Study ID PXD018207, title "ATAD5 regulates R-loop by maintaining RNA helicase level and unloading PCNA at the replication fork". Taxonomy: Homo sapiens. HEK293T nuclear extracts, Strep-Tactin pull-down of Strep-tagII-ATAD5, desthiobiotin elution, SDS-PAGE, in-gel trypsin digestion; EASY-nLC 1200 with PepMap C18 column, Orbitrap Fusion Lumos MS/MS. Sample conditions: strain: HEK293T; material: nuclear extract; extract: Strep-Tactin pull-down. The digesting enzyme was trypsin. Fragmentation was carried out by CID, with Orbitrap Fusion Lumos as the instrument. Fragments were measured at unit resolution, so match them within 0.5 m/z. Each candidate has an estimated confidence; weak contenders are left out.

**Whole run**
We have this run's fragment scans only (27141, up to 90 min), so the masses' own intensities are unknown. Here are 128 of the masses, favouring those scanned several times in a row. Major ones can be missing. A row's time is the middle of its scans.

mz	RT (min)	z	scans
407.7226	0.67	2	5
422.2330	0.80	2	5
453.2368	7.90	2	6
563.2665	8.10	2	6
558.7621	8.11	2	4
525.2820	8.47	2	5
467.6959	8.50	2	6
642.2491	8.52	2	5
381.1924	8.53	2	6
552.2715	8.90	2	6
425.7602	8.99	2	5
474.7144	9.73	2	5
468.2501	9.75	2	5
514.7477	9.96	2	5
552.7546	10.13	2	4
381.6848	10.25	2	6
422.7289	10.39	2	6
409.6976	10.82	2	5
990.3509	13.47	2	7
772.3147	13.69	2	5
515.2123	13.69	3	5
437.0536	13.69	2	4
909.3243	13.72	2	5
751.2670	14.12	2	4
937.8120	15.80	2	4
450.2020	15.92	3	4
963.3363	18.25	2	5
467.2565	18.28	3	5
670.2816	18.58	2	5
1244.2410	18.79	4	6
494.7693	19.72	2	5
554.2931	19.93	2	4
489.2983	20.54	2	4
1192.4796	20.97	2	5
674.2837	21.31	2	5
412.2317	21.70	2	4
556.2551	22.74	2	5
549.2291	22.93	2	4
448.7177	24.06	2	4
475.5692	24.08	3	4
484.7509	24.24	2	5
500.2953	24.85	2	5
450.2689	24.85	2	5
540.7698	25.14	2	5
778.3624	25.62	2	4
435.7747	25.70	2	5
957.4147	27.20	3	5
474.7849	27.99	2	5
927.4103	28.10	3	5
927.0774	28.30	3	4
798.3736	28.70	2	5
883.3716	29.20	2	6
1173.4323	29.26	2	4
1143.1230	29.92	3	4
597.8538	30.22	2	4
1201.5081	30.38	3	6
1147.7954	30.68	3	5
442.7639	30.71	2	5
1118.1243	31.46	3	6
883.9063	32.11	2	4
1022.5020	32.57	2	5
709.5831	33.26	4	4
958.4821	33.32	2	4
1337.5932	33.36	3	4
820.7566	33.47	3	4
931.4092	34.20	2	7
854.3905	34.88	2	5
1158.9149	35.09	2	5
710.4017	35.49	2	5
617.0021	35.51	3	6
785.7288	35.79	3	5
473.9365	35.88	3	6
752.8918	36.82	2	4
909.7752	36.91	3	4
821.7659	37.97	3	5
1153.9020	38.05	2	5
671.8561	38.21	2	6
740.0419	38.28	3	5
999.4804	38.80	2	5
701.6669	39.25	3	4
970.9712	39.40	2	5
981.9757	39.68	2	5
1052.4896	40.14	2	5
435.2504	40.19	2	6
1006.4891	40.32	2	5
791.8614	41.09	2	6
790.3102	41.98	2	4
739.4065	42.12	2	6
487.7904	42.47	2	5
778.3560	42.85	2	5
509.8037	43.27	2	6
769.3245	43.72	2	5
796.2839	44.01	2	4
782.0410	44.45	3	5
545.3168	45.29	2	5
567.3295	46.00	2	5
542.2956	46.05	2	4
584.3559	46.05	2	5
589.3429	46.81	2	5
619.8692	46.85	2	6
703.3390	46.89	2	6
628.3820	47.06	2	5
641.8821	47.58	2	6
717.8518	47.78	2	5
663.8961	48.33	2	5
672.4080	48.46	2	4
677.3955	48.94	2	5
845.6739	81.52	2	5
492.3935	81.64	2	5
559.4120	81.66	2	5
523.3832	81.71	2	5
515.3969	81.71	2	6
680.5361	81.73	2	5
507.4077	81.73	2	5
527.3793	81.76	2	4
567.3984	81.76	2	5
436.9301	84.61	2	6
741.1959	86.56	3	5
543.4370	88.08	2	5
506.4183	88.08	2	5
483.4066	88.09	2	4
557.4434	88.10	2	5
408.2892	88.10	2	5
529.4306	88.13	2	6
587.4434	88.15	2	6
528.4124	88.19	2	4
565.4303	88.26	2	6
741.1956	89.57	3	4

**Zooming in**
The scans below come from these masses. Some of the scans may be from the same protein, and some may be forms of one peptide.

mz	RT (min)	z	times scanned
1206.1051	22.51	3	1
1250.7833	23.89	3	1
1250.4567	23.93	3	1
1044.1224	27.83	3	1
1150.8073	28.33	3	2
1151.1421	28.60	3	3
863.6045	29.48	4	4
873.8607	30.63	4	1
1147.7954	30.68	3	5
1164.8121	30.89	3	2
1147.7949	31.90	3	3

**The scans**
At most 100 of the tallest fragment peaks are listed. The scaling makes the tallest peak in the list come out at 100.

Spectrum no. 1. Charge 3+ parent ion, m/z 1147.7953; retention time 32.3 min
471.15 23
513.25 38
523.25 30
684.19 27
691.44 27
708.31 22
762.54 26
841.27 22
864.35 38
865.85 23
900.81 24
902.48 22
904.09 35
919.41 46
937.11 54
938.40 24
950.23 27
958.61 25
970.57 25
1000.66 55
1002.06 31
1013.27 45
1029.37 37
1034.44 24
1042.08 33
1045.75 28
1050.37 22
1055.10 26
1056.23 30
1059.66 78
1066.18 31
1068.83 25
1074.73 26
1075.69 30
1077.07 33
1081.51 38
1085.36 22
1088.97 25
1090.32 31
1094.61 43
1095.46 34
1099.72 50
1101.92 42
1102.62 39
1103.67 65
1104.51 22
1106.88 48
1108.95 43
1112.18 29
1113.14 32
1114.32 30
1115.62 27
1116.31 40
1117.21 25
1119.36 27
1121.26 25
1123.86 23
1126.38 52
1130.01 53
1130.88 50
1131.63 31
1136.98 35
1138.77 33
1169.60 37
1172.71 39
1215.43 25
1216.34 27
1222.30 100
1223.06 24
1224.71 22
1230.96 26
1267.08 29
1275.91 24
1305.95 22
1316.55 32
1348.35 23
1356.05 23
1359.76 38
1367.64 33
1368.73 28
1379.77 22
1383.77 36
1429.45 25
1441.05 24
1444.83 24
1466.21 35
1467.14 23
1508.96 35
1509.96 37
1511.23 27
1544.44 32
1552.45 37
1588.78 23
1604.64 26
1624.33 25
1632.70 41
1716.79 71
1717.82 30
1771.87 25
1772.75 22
Top hit: none found

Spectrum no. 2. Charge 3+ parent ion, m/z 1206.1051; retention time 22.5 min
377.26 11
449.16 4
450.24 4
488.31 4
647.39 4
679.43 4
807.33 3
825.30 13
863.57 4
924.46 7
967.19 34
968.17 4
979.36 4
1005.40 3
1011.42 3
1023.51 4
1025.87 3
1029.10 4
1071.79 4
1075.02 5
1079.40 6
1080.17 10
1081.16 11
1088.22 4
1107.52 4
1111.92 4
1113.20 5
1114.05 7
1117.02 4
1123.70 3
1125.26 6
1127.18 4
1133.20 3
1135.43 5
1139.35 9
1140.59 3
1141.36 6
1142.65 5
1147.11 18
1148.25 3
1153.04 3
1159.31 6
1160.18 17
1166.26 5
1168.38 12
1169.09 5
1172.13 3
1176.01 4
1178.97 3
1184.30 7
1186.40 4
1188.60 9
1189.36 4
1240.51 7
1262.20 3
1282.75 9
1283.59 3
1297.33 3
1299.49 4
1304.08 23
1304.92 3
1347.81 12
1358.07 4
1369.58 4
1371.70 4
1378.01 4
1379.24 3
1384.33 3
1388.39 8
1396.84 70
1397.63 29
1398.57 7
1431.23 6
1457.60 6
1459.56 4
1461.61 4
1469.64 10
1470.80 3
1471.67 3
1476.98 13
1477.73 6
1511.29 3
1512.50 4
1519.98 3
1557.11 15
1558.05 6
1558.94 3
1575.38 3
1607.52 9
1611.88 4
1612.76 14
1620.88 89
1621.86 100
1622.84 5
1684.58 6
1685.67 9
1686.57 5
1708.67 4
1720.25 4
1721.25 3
Top hit: TTC(cam)C(cam)RPSC(cam)C(cam)VSSC(cam)C(cam)RPQC(cam)C(cam)QSVC(cam)C(cam)QPTC(cam) (confidence 99%)
Fragment matches: 377.26 [y3+], 679.43 [b5+], 807.33 [y6-H2O+], 825.30 [y6+], 924.46 [y7+], 967.19 [b15++], 1005.40 [b8-H2O+], 1011.42 [y8+], 1023.51 [b8+], 1081.16 [y16++], 1139.35 [y9+], 1147.11 [b27+++], 1168.38 [y18++], 1282.75 [b10+], 1283.59 [b10+ M+1], 1299.49 [y10+], 1369.58 [b11+], 1396.84 [b22++], 1459.56 [y11+], 1469.64 [y23++], 1476.98 [b23++], 1620.88 [b25++], 1684.58 [y13+]

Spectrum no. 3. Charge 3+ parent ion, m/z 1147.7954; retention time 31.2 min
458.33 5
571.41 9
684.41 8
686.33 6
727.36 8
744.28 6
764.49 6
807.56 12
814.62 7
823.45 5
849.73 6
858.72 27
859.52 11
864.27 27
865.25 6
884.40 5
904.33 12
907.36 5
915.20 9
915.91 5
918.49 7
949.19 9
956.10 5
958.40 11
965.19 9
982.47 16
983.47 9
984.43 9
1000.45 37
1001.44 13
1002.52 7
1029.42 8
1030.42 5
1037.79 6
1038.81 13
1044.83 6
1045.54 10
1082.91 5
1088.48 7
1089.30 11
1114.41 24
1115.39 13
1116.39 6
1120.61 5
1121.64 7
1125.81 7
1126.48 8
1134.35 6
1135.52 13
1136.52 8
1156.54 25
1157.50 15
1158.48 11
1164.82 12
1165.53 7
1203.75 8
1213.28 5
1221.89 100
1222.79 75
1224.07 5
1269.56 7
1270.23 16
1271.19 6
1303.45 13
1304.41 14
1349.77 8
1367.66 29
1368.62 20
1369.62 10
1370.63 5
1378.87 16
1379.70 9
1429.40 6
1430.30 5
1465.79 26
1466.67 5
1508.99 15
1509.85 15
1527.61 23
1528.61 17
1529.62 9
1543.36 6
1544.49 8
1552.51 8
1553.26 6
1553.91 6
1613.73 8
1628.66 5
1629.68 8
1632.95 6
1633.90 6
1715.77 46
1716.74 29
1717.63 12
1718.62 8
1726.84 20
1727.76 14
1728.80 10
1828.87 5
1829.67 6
Top hit: VSC(cam)HTTC(triox)YRPTC(cam)VISTC(cam)PRPLC(cam)C(cam)ASSC(cam)C(cam) (confidence 85%) / something unlisted (confidence 15%)
Fragment matches: 684.41 [y11++], 686.33 [b6+], 744.28 [y6+], 764.49 [y12++], 807.56 [b13++], 858.72 [y14++], 864.27 [b14++], 904.33 [y7+], 915.20 [y15++], 949.19 [b16-H2O++], 958.40 [b16++], 982.47 [b8-H2O+], 983.47 [b8-H2O+ M+1], 1000.45 [b8+], 1001.44 [b8+ M+1], 1114.41 [y9+], 1115.39 [y9+ M+1], 1156.54 [b9+], 1157.50 [b9+ M+1], 1164.82 [b19++], 1221.89 [y20++], 1269.56 [b21++], 1303.45 [y21++], 1349.77 [b22++], 1367.66 [y11+], 1368.62 [y11+ M+1], 1378.87 [y22++], 1429.40 [y23++], 1508.99 [b25++], 1527.61 [y12+], 1528.61 [y12+ M+1], 1552.51 [b26++], 1613.73 [b13+], 1628.66 [y13+], 1715.77 [y14+], 1716.74 [y14+ M+1], 1726.84 [b14+], 1727.76 [b14+ M+1], 1828.87 [y15+], 1829.67 [y15+ M+1]

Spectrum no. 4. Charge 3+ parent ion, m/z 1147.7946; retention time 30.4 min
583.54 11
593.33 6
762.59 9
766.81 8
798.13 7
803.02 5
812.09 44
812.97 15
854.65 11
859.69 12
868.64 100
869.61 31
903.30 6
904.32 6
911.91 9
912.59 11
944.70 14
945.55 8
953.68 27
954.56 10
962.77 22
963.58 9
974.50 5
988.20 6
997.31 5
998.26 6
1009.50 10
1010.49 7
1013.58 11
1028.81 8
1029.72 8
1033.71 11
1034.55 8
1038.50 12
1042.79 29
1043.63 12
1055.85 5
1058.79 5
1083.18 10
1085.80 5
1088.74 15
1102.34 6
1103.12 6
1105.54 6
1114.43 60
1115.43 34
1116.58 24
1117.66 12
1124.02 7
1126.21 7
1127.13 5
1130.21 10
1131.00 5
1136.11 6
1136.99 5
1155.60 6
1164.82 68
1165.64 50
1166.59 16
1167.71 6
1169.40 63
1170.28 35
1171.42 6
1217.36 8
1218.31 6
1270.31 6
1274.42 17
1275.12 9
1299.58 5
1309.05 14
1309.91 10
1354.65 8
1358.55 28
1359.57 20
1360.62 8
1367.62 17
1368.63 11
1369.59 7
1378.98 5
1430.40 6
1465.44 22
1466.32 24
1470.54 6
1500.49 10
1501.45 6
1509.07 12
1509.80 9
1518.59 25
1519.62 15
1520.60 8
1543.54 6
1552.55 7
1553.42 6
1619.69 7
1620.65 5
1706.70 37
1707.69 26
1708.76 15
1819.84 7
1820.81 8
The same precursor as scan 3. A modification may sit on another residue here, which would move the fragments between the two sites. Shared peaks include scan 3's b19++, b25++, y7+, y9+ and y11+.
Top hit: VSC(cam)HTTC(cam)YRPTC(cam)VISTC(triox)PRPLC(cam)C(cam)ASSC(cam)C(cam) (confidence 90%)
Fragment matches: 583.54 [b9++], 762.59 [b12++], 812.09 [b13++ or y20+++], 859.69 [b14-H2O++], 868.64 [b14++], 904.32 [y7+], 911.91 [b15++], 953.68 [b16-H2O++ or b23+++], 962.77 [b16++], 1009.50 [b8+], 1010.49 [b8+ M+1], 1088.74 [b27+++], 1114.43 [y9+], 1115.43 [y9+ M+1], 1130.21 [y19-H2O++], 1155.60 [b19-H2O++], 1164.82 [b19++], 1367.62 [y11+], 1368.63 [y11+ M+1], 1465.44 [b24++], 1509.07 [b25++], 1518.59 [y12+], 1519.62 [y12+ M+1], 1619.69 [y13+], 1620.65 [y13+ M+1], 1706.70 [y14+], 1707.69 [y14+ M+1], 1819.84 [y15+], 1820.81 [y15+ M+1]

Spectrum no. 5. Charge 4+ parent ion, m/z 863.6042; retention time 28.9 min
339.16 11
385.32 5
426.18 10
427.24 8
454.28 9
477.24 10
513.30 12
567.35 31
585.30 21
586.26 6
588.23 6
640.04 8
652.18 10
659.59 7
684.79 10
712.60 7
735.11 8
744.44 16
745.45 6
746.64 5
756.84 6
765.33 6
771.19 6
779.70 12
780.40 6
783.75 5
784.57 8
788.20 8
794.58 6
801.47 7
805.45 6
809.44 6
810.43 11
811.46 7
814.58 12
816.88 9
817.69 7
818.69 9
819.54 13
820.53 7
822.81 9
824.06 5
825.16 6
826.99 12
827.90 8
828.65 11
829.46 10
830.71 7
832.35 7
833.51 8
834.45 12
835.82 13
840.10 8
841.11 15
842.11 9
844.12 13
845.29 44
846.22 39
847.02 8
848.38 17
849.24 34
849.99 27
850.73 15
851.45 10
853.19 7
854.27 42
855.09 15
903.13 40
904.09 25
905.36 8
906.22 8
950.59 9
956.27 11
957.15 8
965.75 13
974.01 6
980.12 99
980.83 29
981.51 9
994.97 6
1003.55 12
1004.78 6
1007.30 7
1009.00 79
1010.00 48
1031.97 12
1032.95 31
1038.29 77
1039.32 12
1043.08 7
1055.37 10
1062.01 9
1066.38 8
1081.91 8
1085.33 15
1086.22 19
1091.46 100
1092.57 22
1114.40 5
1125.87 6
Top hit: VSC(cam)HTTC(cam)YRPTC(cam)VISTC(cam)PR(cit)PLC(cam)C(cam)ASSC(cam)C(cam) (confidence 25%) / VSC(cam)HTTC(cam)YR(cit)PTC(cam)VISTC(cam)PRPLC(cam)C(cam)ASSC(cam)C(cam) (confidence 10%) / something unlisted (confidence 65%)
Fragment matches (best match): 339.16 [y2+], 426.18 [y3+], 585.30 [b5+], 586.26 [b5+ M+1], 684.79 [y11++], 1091.46 [b18++], 1114.40 [y9+]

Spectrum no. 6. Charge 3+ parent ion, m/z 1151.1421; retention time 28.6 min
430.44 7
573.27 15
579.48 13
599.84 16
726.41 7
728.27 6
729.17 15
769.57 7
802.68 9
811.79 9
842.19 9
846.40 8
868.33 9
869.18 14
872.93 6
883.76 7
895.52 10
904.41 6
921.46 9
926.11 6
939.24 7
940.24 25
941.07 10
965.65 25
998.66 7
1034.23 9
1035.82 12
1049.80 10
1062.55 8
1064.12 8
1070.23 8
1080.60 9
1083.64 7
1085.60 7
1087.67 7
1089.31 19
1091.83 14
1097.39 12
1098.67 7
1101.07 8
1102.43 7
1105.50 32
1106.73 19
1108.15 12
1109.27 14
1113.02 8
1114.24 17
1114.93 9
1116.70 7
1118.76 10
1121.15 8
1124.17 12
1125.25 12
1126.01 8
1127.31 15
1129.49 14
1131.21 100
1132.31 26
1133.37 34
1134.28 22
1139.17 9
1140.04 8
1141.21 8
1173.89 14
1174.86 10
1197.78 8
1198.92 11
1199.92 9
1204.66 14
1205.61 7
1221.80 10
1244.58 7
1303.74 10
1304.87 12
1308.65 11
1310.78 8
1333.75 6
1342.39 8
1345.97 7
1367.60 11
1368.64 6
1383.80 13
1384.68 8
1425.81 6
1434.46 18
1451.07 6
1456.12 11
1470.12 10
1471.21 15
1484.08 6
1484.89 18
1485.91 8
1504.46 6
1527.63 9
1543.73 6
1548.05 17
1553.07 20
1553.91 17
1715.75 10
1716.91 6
Top hit: VSC(cam)HTTC(cam)YRPTC(cam)VISTC(cam)PRPLC(cam)C(cam)ASSC(cam)C(cam) picked at isotope +1 (confidence 40%) / something unlisted (confidence 60%)
Fragment matches: 579.48 [b14+++], 846.40 [b7+], 868.33 [b14++], 904.41 [y7+], 1114.24 [y9+], 1221.80 [y20++], 1244.58 [b10-H2O+], 1367.60 [y11+], 1368.64 [y11+ M+1], 1434.46 [b23++], 1470.12 [b24++], 1484.08 [y24++], 1527.63 [y12+], 1543.73 [y25-H2O++], 1553.07 [y25++], 1715.75 [y14+], 1716.91 [y14+ M+1]

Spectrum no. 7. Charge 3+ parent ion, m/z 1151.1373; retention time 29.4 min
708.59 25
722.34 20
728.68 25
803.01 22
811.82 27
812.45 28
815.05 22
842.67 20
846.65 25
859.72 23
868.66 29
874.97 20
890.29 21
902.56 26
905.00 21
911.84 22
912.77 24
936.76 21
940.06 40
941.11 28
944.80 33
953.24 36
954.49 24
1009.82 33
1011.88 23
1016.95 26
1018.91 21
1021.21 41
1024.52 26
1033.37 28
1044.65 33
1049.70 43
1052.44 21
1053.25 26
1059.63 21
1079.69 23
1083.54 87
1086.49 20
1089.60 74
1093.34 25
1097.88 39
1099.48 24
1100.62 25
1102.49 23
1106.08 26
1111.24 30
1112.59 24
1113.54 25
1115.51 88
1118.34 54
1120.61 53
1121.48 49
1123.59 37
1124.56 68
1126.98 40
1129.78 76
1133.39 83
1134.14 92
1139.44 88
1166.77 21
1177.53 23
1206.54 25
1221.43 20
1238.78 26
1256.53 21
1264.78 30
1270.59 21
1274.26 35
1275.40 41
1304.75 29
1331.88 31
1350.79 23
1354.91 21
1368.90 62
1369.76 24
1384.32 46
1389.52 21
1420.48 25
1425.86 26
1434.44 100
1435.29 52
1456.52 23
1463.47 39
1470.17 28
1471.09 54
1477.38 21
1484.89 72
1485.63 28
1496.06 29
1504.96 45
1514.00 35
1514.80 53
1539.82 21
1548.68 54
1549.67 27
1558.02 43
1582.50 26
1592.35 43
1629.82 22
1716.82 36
Top hit: unknown

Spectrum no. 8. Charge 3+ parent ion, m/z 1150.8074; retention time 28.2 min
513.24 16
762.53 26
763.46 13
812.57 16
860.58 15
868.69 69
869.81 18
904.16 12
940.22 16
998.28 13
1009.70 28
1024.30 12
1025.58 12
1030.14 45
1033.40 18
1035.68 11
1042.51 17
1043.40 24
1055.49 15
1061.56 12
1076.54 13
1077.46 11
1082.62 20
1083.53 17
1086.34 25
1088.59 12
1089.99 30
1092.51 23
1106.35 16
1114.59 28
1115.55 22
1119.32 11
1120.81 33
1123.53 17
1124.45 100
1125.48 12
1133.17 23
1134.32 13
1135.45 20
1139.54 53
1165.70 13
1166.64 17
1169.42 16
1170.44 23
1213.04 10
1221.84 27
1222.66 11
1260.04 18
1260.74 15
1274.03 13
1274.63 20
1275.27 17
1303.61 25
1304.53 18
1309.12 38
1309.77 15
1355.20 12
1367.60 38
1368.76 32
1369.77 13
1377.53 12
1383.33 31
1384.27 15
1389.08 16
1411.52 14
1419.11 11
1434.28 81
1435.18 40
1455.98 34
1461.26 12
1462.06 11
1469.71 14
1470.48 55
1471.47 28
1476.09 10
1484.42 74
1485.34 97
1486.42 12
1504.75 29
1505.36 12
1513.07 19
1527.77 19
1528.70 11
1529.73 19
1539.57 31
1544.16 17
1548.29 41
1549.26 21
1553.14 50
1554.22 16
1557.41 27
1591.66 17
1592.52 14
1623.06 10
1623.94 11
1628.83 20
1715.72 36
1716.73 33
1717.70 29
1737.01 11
Relative to scan 3, the neutral mass is about 9.04 Da heavier. The peaks in common include that scan's y7+, y9+, y11+, y12+, y13+, y14+ and y20++. Moved by the same mass, divided by the ion's charge: scan 3's b9+ to 1165.70, b14++ to 868.69, b19++ to 1169.42, y22++ to 1383.33.
Top hit: VSC(cam)HTTC(cam)YRPTC(cam)VISTC(cam)PRPLC(cam)C(cam)ASSC(cam)C(cam) (confidence 99%)
Fragment matches: 513.24 [y4+], 762.53 [b12++], 868.69 [b14++], 904.16 [y7+], 1035.68 [y25+++ or y17-H2O++], 1042.51 [b17++], 1114.59 [y9+], 1115.55 [y9+ M+1], 1165.70 [b9+], 1169.42 [b19++], 1221.84 [y20++], 1367.60 [y11+], 1368.76 [y11+ M+1], 1383.33 [y22++], 1469.71 [b24++], 1484.42 [y24++], 1527.77 [y12+], 1528.70 [y12+ M+1], 1628.83 [y13+], 1715.72 [y14+], 1716.73 [y14+ M+1]

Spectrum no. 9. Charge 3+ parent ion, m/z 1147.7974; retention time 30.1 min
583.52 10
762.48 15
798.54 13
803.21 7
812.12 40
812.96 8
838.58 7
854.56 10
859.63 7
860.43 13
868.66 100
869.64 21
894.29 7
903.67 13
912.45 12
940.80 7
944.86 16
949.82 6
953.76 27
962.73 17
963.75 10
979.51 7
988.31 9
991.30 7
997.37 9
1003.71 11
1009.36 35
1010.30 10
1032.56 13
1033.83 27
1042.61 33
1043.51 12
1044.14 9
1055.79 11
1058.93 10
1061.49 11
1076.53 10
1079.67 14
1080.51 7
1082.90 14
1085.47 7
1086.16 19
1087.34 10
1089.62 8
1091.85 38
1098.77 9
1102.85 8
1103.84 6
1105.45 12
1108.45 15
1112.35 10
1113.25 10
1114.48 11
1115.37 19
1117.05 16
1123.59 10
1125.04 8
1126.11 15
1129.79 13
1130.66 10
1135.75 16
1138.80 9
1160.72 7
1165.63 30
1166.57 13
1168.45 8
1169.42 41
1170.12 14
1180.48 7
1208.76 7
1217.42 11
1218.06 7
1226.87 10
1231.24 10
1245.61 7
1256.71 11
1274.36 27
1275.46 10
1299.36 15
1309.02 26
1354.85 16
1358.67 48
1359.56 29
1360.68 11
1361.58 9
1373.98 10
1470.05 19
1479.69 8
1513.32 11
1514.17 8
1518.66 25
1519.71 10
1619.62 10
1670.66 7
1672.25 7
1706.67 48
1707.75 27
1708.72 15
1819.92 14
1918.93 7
The same precursor as scan 4 and at about the same time. A modification may sit on another residue here, which would move the fragments between the two sites. The peaks in common include that scan's b9++, b12++, b14++, b16++, y12+, y13+, y14+ and y15+.
Top hit: VSC(cam)HTTC(cam)YRPTC(cam)VISTC(cam)PRPLC(cam)C(cam)ASSC(triox)C(cam) (confidence 85%) / something unlisted (confidence 15%)
Fragment matches: 583.52 [b9++], 762.48 [b12++], 859.63 [b14-H2O++], 868.66 [b14++], 962.73 [b16++], 1009.36 [b8+ or b25+++], 1042.61 [b17++], 1086.16 [y26+++], 1105.45 [y9+], 1165.63 [b9+], 1166.57 [b9+ M+1], 1169.42 [b19++], 1217.42 [y20++ or b20++], 1245.61 [b10-NH3+], 1274.36 [b21++], 1358.67 [y11+], 1359.56 [y11+ M+1], 1470.05 [b24++], 1479.69 [y24++], 1513.32 [b25++], 1518.66 [y12+], 1519.71 [y12+ M+1], 1619.62 [y13+], 1706.67 [y14+], 1707.75 [y14+ M+1], 1819.92 [y15+], 1918.93 [y16+]

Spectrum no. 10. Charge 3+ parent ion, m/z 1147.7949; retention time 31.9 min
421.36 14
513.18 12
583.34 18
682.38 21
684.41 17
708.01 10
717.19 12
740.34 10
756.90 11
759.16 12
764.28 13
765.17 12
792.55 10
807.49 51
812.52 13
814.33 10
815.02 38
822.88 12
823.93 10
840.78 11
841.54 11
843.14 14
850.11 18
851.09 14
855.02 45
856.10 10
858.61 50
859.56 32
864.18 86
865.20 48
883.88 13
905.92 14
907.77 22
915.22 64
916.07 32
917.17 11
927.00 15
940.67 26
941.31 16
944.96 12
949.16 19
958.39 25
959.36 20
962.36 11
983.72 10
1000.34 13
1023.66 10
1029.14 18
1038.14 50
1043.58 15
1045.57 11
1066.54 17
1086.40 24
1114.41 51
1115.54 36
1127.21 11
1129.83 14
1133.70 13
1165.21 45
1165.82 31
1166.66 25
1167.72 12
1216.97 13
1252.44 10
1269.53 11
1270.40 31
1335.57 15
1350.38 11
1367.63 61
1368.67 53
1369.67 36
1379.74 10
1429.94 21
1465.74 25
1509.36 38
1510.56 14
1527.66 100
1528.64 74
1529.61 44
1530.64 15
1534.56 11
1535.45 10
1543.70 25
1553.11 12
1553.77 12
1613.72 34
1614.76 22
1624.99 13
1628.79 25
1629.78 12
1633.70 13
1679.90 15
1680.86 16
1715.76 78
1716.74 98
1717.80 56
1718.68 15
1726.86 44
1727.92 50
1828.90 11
Top hit: VSC(cam)HTTC(cam)YRPTC(triox)VISTC(cam)PRPLC(cam)C(cam)ASSC(cam)C(cam) (confidence 40%) / something unlisted (confidence 60%)
Fragment matches: 513.18 [y4+], 583.34 [b9++], 682.38 [b11++], 684.41 [y11++], 807.49 [b13++], 815.02 [y13++], 855.02 [b14-H2O++], 858.61 [y14++], 864.18 [b14++], 907.77 [b15++], 915.22 [y15++], 949.16 [b16-H2O++], 1038.14 [b17++], 1114.41 [y9+], 1115.54 [y9+ M+1], 1216.97 [y20++], 1269.53 [b21++], 1367.63 [y11+], 1368.67 [y11+ M+1], 1429.94 [b23++], 1527.66 [y12+], 1528.64 [y12+ M+1], 1613.72 [b13+], 1614.76 [b13+ M+1], 1715.76 [y14+], 1716.74 [y14+ M+1], 1726.86 [b14+], 1727.92 [b14+ M+1], 1828.90 [y15+]

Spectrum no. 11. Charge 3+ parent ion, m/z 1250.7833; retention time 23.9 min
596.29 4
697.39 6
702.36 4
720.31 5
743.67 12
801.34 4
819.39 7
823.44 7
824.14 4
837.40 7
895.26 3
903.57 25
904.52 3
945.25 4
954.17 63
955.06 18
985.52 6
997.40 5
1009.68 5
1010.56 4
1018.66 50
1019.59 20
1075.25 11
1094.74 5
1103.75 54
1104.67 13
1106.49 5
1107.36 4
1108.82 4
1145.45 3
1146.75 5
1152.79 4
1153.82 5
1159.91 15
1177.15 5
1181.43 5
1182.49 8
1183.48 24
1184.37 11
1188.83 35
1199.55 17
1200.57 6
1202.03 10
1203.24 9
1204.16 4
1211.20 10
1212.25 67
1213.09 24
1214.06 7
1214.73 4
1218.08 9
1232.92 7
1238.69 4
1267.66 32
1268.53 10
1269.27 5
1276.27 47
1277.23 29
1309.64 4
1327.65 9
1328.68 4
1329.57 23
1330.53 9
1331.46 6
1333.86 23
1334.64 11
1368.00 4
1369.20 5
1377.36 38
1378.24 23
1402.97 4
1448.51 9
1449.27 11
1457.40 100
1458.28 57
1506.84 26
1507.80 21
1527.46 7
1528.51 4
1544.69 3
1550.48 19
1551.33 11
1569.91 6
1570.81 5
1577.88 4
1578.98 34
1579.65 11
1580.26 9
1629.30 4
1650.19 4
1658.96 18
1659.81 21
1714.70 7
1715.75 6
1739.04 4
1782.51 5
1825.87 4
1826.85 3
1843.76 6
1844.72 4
Top hit: VSSC(cam)C(cam)GSVC(cam)SDQ(deam)GC(cam)GLETC(cam)C(cam)RPSC(cam)C(cam)QTTC(cam)C(cam)R (confidence 60%) / VSSC(cam)C(cam)GSVC(cam)SDQGC(cam)GLETC(cam)C(cam)RPSC(cam)C(cam)Q(deam)TTC(cam)C(cam)R (confidence 15%) / something unlisted (confidence 25%)
Fragment matches (best match): 596.29 [y4+], 697.39 [y5+], 720.31 [b7-H2O+], 819.39 [b8-H2O+], 837.40 [b8+], 903.57 [y13++], 954.17 [y14++], 985.52 [y7+], 997.40 [b9+], 1018.66 [y15++], 1075.25 [y16++], 1103.75 [y17++], 1145.45 [y8+], 1159.91 [y28+++], 1181.43 [b11-H2O+], 1183.48 [y18++], 1188.83 [y29+++], 1199.55 [b11+], 1200.57 [b11+ M+1], 1212.25 [y19++], 1218.08 [y30+++], 1267.66 [y20-H2O++], 1276.27 [y20++], 1329.57 [y10+], 1330.53 [y10+ M+1], 1333.86 [y21++], 1377.36 [y22++], 1448.51 [y23-H2O++], 1457.40 [y23++], 1550.48 [y25++], 1578.98 [y26++], 1658.96 [y27++], 1739.04 [y28++]

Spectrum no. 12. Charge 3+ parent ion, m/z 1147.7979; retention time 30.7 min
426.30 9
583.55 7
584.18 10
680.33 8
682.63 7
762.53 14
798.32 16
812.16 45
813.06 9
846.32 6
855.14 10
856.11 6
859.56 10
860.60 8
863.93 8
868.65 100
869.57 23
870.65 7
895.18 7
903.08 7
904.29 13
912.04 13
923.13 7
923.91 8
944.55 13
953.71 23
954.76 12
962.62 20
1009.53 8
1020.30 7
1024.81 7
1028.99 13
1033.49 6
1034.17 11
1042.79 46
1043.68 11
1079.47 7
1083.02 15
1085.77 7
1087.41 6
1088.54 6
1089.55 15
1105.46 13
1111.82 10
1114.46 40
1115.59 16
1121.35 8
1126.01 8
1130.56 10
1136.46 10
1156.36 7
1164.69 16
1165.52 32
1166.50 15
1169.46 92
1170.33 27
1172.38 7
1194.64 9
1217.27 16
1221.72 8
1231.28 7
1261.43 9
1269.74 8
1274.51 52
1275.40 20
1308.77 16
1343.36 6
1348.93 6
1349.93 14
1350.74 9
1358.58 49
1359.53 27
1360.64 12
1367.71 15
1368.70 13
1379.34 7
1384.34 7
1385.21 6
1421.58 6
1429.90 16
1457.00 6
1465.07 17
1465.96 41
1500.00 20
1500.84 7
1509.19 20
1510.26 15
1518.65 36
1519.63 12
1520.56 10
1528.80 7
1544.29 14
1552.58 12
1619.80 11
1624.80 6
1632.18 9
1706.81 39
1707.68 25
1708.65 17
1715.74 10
The same precursor as scan 9. A modification may sit on another residue here, which would move the fragments between the two sites. The peaks in common include scan 9's b17++, b19++, b21++, y9+, y11+, y12+, y13+ and y14+.
Top hit: VSC(cam)HTTC(cam)YRPTC(cam)VISTC(cam)PRPLC(triox)C(cam)ASSC(cam)C(cam) (confidence 90%)
Fragment matches: 426.30 [y3+], 583.55 [b9++], 584.18 [y5+], 682.63 [b11++], 762.53 [b12++], 846.32 [b7+], 859.56 [b14-H2O++], 868.65 [b14++], 895.18 [y7+], 903.08 [b15-H2O++], 912.04 [b15++], 953.71 [b16-H2O++ or b23+++], 962.62 [b16++], 1009.53 [b8+], 1033.49 [b17-H2O++], 1042.79 [b17++], 1087.41 [y9-H2O+], 1105.46 [y9+], 1165.52 [b9+], 1166.50 [b9+ M+1], 1169.46 [b19++], 1217.27 [y20++], 1261.43 [y10+], 1274.51 [b21++], 1349.93 [b22++], 1358.58 [y11+], 1359.53 [y11+ M+1], 1429.90 [b23++], 1465.07 [b24++], 1518.65 [y12+], 1519.63 [y12+ M+1], 1552.58 [b26++], 1619.80 [y13+], 1632.18 [b27++], 1706.81 [y14+], 1707.68 [y14+ M+1]

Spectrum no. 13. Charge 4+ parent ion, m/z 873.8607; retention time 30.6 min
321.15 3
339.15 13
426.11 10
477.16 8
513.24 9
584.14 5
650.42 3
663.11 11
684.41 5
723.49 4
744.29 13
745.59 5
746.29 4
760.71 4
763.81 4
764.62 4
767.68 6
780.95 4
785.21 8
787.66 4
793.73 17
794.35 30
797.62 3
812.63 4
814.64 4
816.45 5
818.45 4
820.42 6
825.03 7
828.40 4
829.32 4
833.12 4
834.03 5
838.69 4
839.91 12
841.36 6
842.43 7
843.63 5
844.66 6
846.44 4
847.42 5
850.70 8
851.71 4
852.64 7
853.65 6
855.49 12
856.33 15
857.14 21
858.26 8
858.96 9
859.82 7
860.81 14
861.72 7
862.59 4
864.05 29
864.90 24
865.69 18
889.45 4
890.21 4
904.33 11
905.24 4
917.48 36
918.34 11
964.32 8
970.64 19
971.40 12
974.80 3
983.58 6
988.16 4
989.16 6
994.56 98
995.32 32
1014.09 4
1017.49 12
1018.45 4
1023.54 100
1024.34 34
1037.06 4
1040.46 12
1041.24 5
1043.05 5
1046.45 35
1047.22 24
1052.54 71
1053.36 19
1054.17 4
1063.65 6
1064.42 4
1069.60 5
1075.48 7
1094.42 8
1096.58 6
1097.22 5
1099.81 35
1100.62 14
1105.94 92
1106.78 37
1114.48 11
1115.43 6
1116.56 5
Top hit: no confident match

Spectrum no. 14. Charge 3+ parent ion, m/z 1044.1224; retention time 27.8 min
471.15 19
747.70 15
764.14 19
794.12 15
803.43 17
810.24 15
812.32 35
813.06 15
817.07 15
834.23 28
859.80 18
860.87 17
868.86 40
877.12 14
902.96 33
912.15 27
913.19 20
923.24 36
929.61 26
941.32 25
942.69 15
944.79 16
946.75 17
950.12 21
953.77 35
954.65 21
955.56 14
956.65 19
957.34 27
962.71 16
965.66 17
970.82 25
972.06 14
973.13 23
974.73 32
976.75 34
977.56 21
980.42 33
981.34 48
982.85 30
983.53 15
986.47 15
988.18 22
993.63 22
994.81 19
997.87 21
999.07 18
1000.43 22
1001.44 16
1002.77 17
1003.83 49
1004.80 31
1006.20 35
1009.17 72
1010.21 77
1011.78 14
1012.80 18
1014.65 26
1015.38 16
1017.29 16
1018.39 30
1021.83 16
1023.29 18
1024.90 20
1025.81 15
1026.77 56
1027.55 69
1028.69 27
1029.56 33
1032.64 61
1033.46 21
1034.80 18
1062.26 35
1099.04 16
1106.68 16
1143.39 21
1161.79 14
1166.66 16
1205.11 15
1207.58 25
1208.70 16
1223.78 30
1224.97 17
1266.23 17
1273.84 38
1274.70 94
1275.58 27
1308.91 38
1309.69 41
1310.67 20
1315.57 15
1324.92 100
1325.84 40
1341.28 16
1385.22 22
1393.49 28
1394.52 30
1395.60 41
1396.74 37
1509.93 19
Relative to scan 8, the neutral mass is about 320.05 Da lighter. Shared peaks include scan 8's b14++. Moved by the same mass: that scan's y12+ to 1207.58 (y10+ here), y14+ to 1395.60 (y12+ here).
Top hit: VSC(cam)HTTC(cam)YRPTC(cam)VISTC(cam)PRPLC(cam)C(cam)ASS (confidence 65%) / something unlisted (confidence 35%)
Fragment matches: 812.32 [b13++ or b20+++], 868.86 [b14++], 912.15 [b15++], 962.71 [b16++], 980.42 [b24+++], 983.53 [y17++], 1009.17 [b25+++ or b8+], 1143.39 [y19++], 1207.58 [y10+], 1208.70 [y10+ M+1], 1273.84 [y21++], 1395.60 [y12+], 1396.74 [y12+ M+1]

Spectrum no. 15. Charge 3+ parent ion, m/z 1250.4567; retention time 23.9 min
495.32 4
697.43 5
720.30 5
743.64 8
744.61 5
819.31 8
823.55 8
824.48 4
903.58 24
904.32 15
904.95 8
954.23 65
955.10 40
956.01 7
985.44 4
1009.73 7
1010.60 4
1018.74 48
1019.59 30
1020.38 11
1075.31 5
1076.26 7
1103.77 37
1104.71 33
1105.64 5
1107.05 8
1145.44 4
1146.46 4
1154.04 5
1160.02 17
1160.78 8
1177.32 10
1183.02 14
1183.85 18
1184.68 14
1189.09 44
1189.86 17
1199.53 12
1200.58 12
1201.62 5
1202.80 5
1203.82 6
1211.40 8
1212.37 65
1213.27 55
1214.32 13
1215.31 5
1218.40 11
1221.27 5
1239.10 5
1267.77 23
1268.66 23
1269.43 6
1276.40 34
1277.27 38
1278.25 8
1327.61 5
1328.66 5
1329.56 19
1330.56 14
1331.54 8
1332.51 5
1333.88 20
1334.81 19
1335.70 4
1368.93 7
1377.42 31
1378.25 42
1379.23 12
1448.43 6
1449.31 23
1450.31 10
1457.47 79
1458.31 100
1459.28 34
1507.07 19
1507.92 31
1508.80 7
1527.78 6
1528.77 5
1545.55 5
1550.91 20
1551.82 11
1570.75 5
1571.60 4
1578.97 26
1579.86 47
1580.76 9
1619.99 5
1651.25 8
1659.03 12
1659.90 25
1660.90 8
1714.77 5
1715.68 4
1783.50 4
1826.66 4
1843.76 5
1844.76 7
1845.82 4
Top hit: VSSC(cam)C(cam)GSVC(cam)SDQGC(cam)GLETC(cam)C(cam)RPSC(cam)C(cam)QTTC(cam)C(cam)R (confidence 99%)
Fragment matches: 495.32 [y3+], 697.43 [y5+], 720.30 [b7-H2O+], 743.64 [y11++], 819.31 [b8-H2O+], 823.55 [y12++], 903.58 [y13++], 954.23 [y14++], 985.44 [y7+], 1018.74 [y15++], 1103.77 [y17++], 1145.44 [y8+], 1183.85 [y18++], 1199.53 [b11+], 1212.37 [y19++], 1276.40 [y20++], 1327.61 [b12+], 1328.66 [b12+ M+1], 1329.56 [y10+], 1330.56 [y10+ M+1], 1333.88 [y21++], 1377.42 [y22++], 1457.47 [y23++], 1578.97 [y26++], 1659.03 [y27++], 1714.77 [b16+], 1715.68 [b16+ M+1], 1826.66 [b17-NH3+], 1843.76 [b17+], 1844.76 [b17+ M+1]

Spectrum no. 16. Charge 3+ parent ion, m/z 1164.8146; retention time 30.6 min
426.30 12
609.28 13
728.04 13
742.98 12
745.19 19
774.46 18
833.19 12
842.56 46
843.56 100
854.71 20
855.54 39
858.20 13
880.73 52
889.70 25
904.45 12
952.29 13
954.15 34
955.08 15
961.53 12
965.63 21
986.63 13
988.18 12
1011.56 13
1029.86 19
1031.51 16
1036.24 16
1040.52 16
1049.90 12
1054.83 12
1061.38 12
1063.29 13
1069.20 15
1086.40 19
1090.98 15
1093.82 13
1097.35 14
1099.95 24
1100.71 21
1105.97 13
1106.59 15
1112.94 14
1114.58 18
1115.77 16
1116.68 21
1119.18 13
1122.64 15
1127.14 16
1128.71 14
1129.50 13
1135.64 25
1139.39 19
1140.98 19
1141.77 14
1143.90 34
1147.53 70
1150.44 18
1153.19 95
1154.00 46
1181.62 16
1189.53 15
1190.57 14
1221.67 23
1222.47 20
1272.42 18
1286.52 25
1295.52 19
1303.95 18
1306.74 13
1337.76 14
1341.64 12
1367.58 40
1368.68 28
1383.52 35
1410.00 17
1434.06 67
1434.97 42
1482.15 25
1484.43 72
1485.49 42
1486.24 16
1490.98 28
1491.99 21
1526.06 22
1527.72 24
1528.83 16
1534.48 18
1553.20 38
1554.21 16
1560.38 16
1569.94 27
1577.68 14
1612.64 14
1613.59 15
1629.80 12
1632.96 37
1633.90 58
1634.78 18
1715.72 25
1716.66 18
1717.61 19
Compared with scan 8, this peptide measures about 42.02 Da heavier. The peaks in common include that scan's y11+, y12+, y14+, y20++, y22++ and y24++. Shifted by that mass, divided by the ion's charge: scan 8's b14++ to 889.70, b24++ to 1490.98.
Top hit: (ac)-VSC(cam)HTTC(cam)YRPTC(cam)VISTC(cam)PRPLC(cam)C(cam)ASSC(cam)C(cam) (confidence 75%) / something unlisted (confidence 25%)
Fragment matches: 426.30 [y3+], 609.28 [b5-H2O+], 889.70 [b14++], 1143.90 [y19++], 1189.53 [b9-H2O+], 1190.57 [b9-H2O+ M+1], 1221.67 [y20++], 1367.58 [y11+], 1368.68 [y11+ M+1], 1383.52 [y22++], 1434.06 [y23++], 1484.43 [y24++], 1490.98 [b24++], 1527.72 [y12+], 1528.83 [y12+ M+1], 1534.48 [b25++], 1577.68 [b26++], 1632.96 [y26++], 1715.72 [y14+], 1716.66 [y14+ M+1]

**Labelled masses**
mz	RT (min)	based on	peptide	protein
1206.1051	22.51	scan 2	TTC(cam)C(cam)RPSC(cam)C(cam)VSSC(cam)C(cam)RPQC(cam)C(cam)QSVC(cam)C(cam)QPTC(cam)	KRTAP4-6 (or a close relative), a contaminant
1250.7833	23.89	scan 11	VSSC(cam)C(cam)GSVC(cam)SDQ(deam)GC(cam)GLETC(cam)C(cam)RPSC(cam)C(cam)QTTC(cam)C(cam)R (uncertain)	KRTAP4-6 (or a close relative), a contaminant, if the peptide is right
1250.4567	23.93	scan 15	VSSC(cam)C(cam)GSVC(cam)SDQGC(cam)GLETC(cam)C(cam)RPSC(cam)C(cam)QTTC(cam)C(cam)R	KRTAP4-6 (or a close relative), a contaminant
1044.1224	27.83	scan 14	VSC(cam)HTTC(cam)YRPTC(cam)VISTC(cam)PRPLC(cam)C(cam)ASS (uncertain)	KRTAP4-6 (or a close relative), a contaminant, if the peptide is right
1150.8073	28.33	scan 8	VSC(cam)HTTC(cam)YRPTC(cam)VISTC(cam)PRPLC(cam)C(cam)ASSC(cam)C(cam)	KRTAP4-6 (or a close relative), a contaminant
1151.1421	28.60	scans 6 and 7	VSC(cam)HTTC(cam)YRPTC(cam)VISTC(cam)PRPLC(cam)C(cam)ASSC(cam)C(cam) picked at isotope +1 (only a guess)	KRTAP4-6 (or a close relative), a contaminant, if the peptide is right
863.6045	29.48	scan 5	VSC(cam)HTTC(cam)YRPTC(cam)VISTC(cam)PR(cit)PLC(cam)C(cam)ASSC(cam)C(cam) (only a guess)	KRTAP4-6 (or a close relative), a contaminant, if the peptide is right
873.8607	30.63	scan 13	no label	-
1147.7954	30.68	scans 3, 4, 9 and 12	VSC(cam)HTTC(cam)YRPTC(cam)VISTC(cam)PRPLC(triox)C(cam)ASSC(cam)C(cam)	KRTAP4-6 (or a close relative), a contaminant
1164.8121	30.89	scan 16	(ac)-VSC(cam)HTTC(cam)YRPTC(cam)VISTC(cam)PRPLC(cam)C(cam)ASSC(cam)C(cam) (uncertain)	KRTAP4-6 (or a close relative), a contaminant, if the peptide is right
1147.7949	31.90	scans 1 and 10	VSC(cam)HTTC(cam)YRPTC(triox)VISTC(cam)PRPLC(cam)C(cam)ASSC(cam)C(cam) (only a guess)	KRTAP4-6 (or a close relative), a contaminant, if the peptide is right

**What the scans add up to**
- Scans 2, 3, 4, 8, 9, 12 and 15: 3 peptides of Keratin-associated protein 4-6 (KRTAP4-6, Q9BYQ5), a common contaminant. These scans cover residues 2-60 and 178-205 of its 205 residues. 2 of the peptides could also come from a close relative. Scans 5, 6, 10, 11, 14 and 16 may belong here too.